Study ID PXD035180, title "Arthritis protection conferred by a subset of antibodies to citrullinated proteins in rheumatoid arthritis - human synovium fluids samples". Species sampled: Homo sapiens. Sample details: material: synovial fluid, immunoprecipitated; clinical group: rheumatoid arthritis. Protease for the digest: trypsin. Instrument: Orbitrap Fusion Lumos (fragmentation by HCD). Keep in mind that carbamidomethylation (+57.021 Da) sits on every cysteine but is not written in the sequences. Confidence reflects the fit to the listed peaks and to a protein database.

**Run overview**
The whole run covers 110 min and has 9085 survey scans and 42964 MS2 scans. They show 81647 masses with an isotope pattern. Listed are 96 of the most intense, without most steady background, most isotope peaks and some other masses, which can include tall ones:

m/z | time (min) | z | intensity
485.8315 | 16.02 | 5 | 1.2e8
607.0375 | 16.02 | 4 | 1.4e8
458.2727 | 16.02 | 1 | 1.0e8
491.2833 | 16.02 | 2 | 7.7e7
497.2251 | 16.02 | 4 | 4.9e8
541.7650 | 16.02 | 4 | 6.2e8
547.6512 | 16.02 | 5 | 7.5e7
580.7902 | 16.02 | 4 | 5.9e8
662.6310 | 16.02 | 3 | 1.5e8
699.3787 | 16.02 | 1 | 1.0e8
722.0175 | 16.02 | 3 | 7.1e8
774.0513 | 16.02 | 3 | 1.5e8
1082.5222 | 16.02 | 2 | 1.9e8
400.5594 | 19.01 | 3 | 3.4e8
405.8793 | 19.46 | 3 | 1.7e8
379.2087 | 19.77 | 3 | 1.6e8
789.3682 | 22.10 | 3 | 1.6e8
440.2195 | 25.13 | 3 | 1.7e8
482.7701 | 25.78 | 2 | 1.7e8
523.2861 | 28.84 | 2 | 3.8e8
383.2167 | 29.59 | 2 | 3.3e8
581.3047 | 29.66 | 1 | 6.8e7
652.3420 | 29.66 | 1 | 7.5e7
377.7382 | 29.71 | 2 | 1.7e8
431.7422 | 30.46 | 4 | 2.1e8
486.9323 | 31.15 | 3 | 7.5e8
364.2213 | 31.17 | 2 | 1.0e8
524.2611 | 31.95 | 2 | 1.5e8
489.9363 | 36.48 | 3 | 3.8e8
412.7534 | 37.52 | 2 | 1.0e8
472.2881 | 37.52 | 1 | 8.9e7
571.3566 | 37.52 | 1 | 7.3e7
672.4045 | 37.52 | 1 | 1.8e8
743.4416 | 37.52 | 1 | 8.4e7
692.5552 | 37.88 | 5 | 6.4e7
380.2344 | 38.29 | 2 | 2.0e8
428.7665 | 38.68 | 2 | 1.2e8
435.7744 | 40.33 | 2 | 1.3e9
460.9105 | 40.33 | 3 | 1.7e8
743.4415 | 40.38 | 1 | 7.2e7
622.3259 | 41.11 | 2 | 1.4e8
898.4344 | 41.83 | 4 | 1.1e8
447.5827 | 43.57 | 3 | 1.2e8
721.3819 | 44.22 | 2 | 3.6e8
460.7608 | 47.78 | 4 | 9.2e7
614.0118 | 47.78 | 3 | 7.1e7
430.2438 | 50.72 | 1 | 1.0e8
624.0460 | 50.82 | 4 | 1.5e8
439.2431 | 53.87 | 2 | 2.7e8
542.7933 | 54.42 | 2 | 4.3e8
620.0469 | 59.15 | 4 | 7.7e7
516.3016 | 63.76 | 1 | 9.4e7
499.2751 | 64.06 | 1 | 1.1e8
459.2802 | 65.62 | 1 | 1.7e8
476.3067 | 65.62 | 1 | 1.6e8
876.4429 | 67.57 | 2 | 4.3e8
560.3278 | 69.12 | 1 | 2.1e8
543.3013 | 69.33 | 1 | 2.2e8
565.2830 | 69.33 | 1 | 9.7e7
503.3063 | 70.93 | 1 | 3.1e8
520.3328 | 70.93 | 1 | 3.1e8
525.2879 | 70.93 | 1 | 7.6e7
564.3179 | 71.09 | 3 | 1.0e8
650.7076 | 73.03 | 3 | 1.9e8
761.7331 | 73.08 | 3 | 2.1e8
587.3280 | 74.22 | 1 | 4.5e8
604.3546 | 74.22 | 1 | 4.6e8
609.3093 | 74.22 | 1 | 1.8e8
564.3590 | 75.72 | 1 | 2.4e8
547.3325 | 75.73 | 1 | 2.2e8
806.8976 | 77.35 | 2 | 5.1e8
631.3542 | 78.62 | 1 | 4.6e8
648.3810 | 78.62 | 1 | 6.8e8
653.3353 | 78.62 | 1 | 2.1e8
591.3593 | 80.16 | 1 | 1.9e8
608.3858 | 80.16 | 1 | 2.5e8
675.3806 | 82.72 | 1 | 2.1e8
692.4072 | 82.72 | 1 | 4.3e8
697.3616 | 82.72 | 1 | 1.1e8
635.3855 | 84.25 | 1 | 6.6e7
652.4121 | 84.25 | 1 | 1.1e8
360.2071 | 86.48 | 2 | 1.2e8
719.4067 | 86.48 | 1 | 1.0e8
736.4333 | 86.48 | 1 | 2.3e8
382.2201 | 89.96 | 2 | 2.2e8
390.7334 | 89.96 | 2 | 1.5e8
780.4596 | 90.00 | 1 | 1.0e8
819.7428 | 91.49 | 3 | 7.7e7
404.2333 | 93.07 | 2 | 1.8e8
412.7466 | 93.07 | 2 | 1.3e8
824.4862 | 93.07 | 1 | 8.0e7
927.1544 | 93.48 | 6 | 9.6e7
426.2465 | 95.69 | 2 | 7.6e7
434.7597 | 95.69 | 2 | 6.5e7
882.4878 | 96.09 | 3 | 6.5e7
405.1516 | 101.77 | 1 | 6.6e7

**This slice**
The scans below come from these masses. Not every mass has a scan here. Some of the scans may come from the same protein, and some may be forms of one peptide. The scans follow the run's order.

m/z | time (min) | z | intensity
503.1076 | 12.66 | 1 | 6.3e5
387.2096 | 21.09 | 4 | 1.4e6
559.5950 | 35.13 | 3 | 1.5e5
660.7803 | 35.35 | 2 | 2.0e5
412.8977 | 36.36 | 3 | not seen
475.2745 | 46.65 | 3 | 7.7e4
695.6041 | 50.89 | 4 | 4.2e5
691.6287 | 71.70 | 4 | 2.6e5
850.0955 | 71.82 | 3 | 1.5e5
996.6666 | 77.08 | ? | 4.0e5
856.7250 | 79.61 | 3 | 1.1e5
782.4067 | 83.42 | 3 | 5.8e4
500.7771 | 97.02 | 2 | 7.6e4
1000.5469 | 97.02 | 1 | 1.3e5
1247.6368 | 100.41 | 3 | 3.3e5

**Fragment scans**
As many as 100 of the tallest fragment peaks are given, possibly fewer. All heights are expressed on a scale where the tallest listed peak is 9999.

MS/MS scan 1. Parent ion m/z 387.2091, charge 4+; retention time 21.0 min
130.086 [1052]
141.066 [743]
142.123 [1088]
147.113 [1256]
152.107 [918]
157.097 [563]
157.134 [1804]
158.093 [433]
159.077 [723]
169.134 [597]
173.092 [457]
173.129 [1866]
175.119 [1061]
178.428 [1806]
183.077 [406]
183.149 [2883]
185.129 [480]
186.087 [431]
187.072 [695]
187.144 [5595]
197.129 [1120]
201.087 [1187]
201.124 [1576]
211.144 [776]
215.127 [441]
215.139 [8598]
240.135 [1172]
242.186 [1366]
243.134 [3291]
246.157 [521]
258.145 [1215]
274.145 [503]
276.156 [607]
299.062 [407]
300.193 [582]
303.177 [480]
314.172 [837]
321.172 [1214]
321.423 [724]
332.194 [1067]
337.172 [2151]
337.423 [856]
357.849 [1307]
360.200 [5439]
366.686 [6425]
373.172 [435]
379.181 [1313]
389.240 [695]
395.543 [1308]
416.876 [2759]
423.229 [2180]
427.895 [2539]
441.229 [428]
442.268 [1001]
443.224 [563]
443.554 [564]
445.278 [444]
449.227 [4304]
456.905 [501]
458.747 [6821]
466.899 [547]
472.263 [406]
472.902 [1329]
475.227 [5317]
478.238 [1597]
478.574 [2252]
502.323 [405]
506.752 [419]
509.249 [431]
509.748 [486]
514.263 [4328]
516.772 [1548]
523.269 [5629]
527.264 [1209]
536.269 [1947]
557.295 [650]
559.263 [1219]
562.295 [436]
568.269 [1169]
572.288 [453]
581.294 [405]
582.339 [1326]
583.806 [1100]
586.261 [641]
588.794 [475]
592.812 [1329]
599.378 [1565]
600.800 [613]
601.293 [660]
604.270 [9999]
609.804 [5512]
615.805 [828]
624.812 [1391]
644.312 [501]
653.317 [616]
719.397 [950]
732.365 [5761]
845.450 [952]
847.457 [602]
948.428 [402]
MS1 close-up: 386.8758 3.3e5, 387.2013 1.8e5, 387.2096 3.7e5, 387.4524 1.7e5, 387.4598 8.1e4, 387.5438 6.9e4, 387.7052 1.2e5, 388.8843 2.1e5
Marked peaks: b2 215.14, a2 187.14, y12++ 609.80, y7++ 360.20, y2-NH3 201.12, y10++ 516.77, y6 582.34, y1 147.11, y3-NH3 258.15, b2-H2O 197.13, y4 332.19, y1-NH3 130.09, y7 719.40, y12-NH3++ 601.29, y12-H2O++ 600.80, y8 847.46, y11-H2O++ 572.29, y5 445.28, GGA internal 186.09, y11++ 581.29
Possible peptides: {"LTIGEGQQHHLGGAK": "near certain, 99%"}
From: Fibrinogen gamma chain (FGG, P02679)

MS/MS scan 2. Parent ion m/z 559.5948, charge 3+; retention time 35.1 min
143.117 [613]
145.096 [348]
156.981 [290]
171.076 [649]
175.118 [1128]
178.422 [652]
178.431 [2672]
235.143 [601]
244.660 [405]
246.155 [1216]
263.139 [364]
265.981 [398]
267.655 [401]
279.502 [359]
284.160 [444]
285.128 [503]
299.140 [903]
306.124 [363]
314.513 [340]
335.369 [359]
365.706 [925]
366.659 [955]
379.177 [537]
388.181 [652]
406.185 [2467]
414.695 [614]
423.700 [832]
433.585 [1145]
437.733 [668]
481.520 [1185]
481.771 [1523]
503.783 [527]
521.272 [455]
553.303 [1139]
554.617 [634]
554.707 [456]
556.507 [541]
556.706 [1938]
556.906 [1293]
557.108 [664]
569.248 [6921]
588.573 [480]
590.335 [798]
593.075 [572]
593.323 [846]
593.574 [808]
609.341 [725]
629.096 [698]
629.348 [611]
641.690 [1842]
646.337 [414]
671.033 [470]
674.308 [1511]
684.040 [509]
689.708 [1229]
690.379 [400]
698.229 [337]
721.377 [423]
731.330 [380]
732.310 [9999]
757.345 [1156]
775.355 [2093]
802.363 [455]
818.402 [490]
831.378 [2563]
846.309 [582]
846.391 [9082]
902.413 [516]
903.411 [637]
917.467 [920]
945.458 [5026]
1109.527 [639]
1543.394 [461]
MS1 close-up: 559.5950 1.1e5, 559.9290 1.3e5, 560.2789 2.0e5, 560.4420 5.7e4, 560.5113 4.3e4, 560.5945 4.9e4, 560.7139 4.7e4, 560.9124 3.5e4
Marked peaks: y5 732.31, b8 846.39, y4 569.25, b9 945.46, y6 831.38, y3 406.19, b7 775.36, b6 674.31, y2 246.16, b7-H2O 757.35, y1 175.12, y5++ 366.66, a9 917.47, b8++ 423.70, b7++ 388.18, b8-H2O++ 414.70, VY-CO internal 235.14, b7-H2O++ 379.18, y7 902.41, y4++ 285.13, a8 818.40, VY internal 263.14
Possible peptides: {"SLRSDDTAVYYCAR": "near certain, 99%"}
From: Immunoglobulin heavy variable 1-18 (IGHV1-18, A0A0C4DH31)

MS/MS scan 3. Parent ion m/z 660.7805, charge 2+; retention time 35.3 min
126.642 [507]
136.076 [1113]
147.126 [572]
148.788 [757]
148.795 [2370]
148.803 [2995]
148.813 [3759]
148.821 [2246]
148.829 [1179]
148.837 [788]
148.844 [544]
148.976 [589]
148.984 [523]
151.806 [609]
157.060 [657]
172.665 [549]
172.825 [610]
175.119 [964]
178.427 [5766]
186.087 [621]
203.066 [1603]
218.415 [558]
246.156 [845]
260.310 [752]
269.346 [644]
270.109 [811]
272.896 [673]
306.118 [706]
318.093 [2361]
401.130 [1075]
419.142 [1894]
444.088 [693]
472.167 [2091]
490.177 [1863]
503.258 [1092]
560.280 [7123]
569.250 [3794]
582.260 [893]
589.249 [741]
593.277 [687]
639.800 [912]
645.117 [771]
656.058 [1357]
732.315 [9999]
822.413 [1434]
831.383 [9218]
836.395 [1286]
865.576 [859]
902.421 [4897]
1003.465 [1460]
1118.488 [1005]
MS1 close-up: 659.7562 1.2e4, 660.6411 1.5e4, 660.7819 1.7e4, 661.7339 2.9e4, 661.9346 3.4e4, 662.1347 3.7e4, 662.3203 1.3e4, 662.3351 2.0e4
Against scan 2, this peptide measures about 356.22 Da lighter. The peaks in common include scan 2's y1, y2, y4, y5, y6 and y7. Shifted by that mass: scan 2's b6 to 318.09 (b3 here), b7 to 419.14 (b4 here), b8 to 490.18 (b5 here), b9 to 589.25 (b6 here).
Marked peaks: y5 732.32, y6 831.38, y7 902.42, y4 569.25, b3 318.09, b5-H2O 472.17, b4 419.14, b5 490.18, b2 203.07, y8 1003.47, imm Y 136.08, b4-H2O 401.13, y9 1118.49, y1 175.12, y2 246.16, b6 589.25
Possible peptides: {"SDDTAVYYCAR": "near certain, 99%"}
From: Immunoglobulin heavy variable 1-18 (IGHV1-18, A0A0C4DH31) (or a close relative)

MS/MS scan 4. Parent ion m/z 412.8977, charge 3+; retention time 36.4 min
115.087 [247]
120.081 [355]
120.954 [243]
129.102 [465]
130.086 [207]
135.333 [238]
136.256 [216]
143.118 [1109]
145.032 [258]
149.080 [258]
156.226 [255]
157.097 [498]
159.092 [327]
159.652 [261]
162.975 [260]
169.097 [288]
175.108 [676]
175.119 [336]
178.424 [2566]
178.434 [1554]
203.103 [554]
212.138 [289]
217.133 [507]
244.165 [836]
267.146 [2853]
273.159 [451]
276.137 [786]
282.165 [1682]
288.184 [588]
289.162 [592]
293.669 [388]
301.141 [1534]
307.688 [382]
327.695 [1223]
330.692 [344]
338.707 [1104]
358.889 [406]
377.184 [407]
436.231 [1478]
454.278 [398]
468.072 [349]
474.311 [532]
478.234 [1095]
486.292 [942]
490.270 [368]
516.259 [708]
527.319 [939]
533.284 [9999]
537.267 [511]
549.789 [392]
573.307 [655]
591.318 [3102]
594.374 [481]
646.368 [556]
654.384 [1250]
Marked peaks: y4 533.28, b5 591.32, y4++ 267.15, y3 436.23, b4 478.23, b5-CH4SO 527.32, M[+15.9949]K internal 276.14, y4-NH3 516.26, a2 175.11, b5-H2O 573.31, y2 289.16, y5 646.37, b2 203.10, TM[+15.9949]K internal 377.18, TM[+15.9949]KI internal 490.27, imm F 120.08, y1 175.12
Possible peptides: {"TTM[+15.9949]KIIPFNR": "near certain, 99%"}
From: Fibrinogen gamma chain (FGG, P02679)

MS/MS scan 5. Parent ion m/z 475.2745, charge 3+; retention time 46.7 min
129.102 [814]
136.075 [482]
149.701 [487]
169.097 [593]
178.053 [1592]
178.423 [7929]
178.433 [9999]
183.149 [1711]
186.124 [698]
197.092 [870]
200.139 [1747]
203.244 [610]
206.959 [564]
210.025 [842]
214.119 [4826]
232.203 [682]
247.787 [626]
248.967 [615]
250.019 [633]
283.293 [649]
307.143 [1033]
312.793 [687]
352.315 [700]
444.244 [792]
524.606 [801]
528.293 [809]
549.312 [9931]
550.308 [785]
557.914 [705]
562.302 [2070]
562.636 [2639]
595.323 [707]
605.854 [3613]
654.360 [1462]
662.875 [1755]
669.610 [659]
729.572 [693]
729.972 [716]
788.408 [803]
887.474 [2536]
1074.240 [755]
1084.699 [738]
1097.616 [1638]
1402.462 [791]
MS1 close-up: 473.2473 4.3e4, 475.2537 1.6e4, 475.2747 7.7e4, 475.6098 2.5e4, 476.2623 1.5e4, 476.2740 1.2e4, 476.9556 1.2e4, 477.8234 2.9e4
Marked peaks: y9++ 549.31, b2 214.12, y10++ 605.85, y7 887.47, y11++ 662.88, y9 1097.62, y11-NH3++ 654.36, y2 307.14, b2-NH3 197.09, y1-H2O 129.10, y6 788.41, y7++ 444.24, a2 186.12
Possible peptides: {"VNLPIVERPVCK": "very likely, 95%"}
From: Prothrombin (F2, P00734)

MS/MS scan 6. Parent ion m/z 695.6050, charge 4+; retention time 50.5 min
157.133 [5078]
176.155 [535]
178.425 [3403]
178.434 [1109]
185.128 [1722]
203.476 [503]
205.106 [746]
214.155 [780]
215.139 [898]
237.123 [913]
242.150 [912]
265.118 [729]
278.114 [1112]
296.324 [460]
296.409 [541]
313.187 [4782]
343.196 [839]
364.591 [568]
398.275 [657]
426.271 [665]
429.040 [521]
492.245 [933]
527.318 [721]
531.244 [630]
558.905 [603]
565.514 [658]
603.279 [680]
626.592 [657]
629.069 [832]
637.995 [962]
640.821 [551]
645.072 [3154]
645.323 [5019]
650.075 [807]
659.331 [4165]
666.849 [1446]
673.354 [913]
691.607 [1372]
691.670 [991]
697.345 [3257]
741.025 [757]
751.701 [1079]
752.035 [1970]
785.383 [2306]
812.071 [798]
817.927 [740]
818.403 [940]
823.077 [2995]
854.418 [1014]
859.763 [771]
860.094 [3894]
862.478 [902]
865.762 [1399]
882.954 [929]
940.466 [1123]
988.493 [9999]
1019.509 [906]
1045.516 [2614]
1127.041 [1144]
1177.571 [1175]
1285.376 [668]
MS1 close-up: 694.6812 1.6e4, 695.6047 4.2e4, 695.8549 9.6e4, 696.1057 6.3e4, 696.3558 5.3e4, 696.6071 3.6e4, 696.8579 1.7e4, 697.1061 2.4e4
Marked peaks: y18++ 988.49, a2 157.13, b3 313.19, y18+++ 659.33, y19+++ 697.35, y22+++ 823.08, y19++ 1045.52, y21+++ 785.38, y20+++ M+1 752.04, b2 185.13, y12++ 666.85, y23+++ 865.76, y21++ 1177.57, y20++ 1127.04, YN internal 278.11, y20+++ 751.70, LTYN internal 492.25, TY-CO internal 237.12, b6-NH3 673.35, IQ internal 242.15, LT internal 215.14, QLT internal 343.20, IQ-CO internal 214.16, y15++ 817.93, TY internal 265.12, b5 527.32, b4 426.27, a4 398.28
Possible peptides: {"AIQLTYNPDESSKPNM[+15.9949]IDAATLKSR": "very likely, 90%"}
From: Fibrinogen gamma chain (FGG, P02679)

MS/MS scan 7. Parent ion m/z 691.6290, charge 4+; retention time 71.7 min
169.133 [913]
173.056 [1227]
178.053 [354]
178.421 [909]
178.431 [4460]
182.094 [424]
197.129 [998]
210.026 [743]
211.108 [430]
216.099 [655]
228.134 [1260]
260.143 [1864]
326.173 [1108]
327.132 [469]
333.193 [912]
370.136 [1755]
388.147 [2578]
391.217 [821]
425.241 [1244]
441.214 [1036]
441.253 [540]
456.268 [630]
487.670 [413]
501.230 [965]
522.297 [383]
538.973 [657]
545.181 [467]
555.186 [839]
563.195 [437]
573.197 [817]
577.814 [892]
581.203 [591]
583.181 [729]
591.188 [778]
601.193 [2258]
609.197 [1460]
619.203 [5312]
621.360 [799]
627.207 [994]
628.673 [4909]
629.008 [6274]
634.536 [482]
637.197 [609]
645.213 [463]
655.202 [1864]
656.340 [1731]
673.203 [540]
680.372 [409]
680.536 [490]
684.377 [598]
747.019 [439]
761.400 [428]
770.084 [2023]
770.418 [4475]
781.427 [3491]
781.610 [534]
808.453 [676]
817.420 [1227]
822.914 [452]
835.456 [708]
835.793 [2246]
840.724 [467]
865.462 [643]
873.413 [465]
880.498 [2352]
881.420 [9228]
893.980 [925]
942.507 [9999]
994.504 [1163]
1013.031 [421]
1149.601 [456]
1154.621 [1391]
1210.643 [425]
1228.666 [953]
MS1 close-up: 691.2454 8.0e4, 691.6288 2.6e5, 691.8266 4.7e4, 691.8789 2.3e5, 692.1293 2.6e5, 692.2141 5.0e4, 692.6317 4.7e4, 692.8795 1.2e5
Marked peaks: -
Possible peptides: unknown

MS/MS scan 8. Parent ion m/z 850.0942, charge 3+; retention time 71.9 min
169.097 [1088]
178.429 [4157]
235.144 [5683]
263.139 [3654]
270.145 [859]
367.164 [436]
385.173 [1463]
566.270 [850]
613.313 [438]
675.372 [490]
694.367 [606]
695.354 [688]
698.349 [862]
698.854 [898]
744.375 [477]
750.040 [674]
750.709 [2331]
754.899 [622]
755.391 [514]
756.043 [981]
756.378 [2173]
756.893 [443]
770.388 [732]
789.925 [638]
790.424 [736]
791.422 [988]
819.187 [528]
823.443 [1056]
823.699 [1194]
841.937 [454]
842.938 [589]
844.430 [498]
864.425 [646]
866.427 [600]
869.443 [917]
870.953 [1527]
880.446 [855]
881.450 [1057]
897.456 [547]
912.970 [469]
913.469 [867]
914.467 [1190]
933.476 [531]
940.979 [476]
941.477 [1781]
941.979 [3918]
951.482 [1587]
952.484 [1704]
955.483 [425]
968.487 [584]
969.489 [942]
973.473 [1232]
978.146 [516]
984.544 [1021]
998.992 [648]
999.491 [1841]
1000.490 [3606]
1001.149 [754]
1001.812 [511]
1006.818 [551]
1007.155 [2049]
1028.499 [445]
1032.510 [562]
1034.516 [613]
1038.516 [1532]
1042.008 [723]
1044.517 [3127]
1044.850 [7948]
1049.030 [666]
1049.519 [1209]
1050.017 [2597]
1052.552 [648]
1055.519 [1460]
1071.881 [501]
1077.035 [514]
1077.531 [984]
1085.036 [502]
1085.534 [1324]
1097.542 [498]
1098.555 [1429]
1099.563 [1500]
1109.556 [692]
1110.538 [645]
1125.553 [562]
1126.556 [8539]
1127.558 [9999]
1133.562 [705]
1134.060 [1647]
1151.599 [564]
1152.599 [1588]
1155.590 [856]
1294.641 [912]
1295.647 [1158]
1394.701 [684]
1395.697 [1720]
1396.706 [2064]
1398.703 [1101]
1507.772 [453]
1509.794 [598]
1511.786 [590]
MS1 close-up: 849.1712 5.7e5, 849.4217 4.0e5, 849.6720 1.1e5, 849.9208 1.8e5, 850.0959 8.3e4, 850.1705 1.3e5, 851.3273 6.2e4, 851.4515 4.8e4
Marked peaks: -
Possible peptides: unidentified

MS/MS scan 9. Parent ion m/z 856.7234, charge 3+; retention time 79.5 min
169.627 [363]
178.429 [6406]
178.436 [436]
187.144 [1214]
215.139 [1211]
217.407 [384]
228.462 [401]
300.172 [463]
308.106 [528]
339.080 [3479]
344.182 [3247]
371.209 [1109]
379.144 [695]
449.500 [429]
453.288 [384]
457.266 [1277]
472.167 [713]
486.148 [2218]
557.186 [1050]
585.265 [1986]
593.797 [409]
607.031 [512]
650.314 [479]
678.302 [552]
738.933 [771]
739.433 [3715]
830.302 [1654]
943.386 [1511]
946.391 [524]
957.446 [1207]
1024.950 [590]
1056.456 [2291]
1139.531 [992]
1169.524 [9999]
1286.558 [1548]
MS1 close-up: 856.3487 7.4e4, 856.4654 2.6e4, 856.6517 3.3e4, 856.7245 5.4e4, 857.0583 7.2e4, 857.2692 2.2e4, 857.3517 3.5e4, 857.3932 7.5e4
Marked peaks: y10 1169.52, b3 344.18, y19++ 1056.46, y10++ 585.27, b12 1286.56, b4 457.27, a2 187.14, b2 215.14, y8 957.45, b11 1139.53
Possible peptides: {"TLEIPGNSDPN[+0.9840]M[+15.9949]IPDGDFNSYVR": "toss-up, 40%", "TLEIPGN[+0.9840]SDPNM[+15.9949]IPDGDFNSYVR": "long shot, 35%", "TLEIP[+15.9949]GN[+0.9840]SDPNMIPDGDFNSYVR": "long shot, 10%"}
Same sequence; the site is what is uncertain.
From: Complement C4-B (C4B, P0C0L5) (or a close relative)

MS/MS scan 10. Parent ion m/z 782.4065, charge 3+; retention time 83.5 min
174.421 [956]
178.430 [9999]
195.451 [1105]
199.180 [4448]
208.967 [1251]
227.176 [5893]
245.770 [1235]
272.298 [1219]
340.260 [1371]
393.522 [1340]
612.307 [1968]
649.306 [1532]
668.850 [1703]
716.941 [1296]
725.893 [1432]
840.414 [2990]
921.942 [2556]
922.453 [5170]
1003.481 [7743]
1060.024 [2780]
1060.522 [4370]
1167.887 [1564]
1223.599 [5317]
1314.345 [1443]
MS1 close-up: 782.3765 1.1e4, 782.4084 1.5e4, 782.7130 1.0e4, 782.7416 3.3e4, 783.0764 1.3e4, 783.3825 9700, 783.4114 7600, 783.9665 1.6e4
Marked peaks: y18++ 1003.48, b2 227.18, y12 1223.60, a2 199.18, y19++ M+1 1060.52, y16++ 840.41, y19++ 1060.02, y17++ 921.94, y12++ 612.31, y13++ 668.85, b3 340.26
Possible peptides: {"LLIYYDDLLPSGVSDRFSGSK": "very likely, 90%"}
From: Immunoglobulin lambda variable 1-36 (IGLV1-36, A0A0B4J1U3)

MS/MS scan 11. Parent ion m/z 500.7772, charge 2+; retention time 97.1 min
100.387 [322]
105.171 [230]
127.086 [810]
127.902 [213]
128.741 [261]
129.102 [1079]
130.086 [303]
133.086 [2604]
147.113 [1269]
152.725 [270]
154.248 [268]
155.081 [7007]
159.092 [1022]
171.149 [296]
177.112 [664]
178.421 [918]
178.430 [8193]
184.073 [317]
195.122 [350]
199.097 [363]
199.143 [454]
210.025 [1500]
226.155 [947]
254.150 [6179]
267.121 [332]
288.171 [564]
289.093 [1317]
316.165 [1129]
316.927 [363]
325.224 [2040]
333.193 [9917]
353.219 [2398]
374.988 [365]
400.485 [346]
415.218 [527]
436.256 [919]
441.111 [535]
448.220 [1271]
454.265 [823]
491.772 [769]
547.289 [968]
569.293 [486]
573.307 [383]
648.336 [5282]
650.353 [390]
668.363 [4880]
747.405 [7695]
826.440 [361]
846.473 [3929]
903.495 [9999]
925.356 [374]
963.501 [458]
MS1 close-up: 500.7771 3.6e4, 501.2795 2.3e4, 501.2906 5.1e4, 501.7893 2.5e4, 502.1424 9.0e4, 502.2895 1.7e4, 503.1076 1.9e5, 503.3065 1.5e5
Marked peaks: y8 903.50, y2 333.19, y6 747.41, b2 155.08, b3 254.15, y5 648.34, b7 668.36, y7 846.47, b4 353.22, a4 325.22, y3 448.22, y1 147.11, y2-NH3 316.17, y1-H2O 129.10, imm W 159.09, y4 547.29, a3 226.16, b5-H2O 436.26, b5 454.27, a2 127.09, precursor-H2O++ 491.77, VTVD internal 415.22, VV internal 199.14, b7-H2O 650.35, y1-NH3 130.09, VV-CO internal 171.15
Possible peptides: {"PGVVTVDWK": "near certain, 99%"}

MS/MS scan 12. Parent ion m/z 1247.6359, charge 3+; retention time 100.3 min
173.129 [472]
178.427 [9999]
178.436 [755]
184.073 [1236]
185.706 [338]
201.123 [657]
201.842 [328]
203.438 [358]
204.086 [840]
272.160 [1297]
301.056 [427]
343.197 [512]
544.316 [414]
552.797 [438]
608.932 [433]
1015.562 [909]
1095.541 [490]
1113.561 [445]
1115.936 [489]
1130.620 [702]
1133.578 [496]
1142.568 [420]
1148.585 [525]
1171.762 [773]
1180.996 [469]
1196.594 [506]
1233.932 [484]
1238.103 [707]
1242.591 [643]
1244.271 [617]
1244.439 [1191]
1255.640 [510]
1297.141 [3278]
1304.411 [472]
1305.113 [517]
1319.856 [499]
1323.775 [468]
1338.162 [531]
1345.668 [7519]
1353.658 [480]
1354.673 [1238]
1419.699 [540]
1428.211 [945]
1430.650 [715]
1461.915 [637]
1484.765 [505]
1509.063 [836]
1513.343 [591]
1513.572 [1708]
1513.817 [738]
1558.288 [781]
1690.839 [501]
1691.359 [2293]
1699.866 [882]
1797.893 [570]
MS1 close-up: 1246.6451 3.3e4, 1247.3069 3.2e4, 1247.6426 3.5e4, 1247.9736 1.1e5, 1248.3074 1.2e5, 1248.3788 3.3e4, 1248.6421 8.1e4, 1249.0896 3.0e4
Marked peaks: y24-H2O++ 1345.67, y23-H2O++ 1297.14, y30-NH3++ 1691.36, b3 272.16, y24++ 1354.67, y25++ 1428.21, b10-H2O 1015.56, y30++ 1699.87, y27++ 1558.29, b11 1130.62, b2 201.12, y16 1797.89, y25-NH3++ 1419.70, y20++ 1148.59, b4 343.20, y9 1196.59, y26++ 1484.77, y30-H2O++ 1690.84, a2 173.13, PSVFI internal 544.32
Possible peptides: {"TVAAPSVFIFPP[+15.9949]SDEQLKSGTASVVCLLNNFYPR": "long shot, 25%", "TVAAPSVFIFP[+15.9949]PSDEQLKSGTASVVCLLNNFYPR": "long shot, 15%"}
Same sequence; the site is what is uncertain.
From: Immunoglobulin kappa light chain (P0DOX7) (or a close relative), if the peptide is right

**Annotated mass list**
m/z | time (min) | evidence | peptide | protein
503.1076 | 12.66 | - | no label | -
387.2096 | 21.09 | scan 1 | LTIGEGQQHHLGGAK | FGG
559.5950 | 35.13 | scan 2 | SLRSDDTAVYYCAR | IGHV1-18
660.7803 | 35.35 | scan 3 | SDDTAVYYCAR | IGHV1-18 (or a close relative)
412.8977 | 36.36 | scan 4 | TTM[+15.9949]KIIPFNR | FGG
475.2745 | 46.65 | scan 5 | VNLPIVERPVCK | F2
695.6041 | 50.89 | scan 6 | AIQLTYNPDESSKPNM[+15.9949]IDAATLKSR | FGG
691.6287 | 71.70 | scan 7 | no label | -
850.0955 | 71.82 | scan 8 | no label | -
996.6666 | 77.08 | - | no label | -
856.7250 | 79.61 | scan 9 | TLEIPGNSDPN[+0.9840]M[+15.9949]IPDGDFNSYVR (site uncertain) | C4B (or a close relative)
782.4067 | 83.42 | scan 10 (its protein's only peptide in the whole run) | LLIYYDDLLPSGVSDRFSGSK | IGLV1-36 (rests on one peptide)
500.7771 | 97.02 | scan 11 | PGVVTVDWK | -
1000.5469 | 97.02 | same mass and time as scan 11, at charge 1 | PGVVTVDWK | -
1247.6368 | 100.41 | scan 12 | TVAAPSVFIFPP[+15.9949]SDEQLKSGTASVVCLLNNFYPR (only a guess) | Immunoglobulin kappa light chain (P0DOX7) (or a close relative), if the peptide is right

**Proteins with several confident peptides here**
- Scans 1, 4 and 6: 3 peptides of Fibrinogen gamma chain (FGG, P02679). These scans cover residues 89-113 and 408-432 of its 453 residues.
- Scans 2 and 3: 2 peptides of Immunoglobulin heavy variable 1-18 (IGHV1-18, A0A0C4DH31). These scans cover residues 104-117 of its 117 residues. 1 of the peptides could also come from a close relative.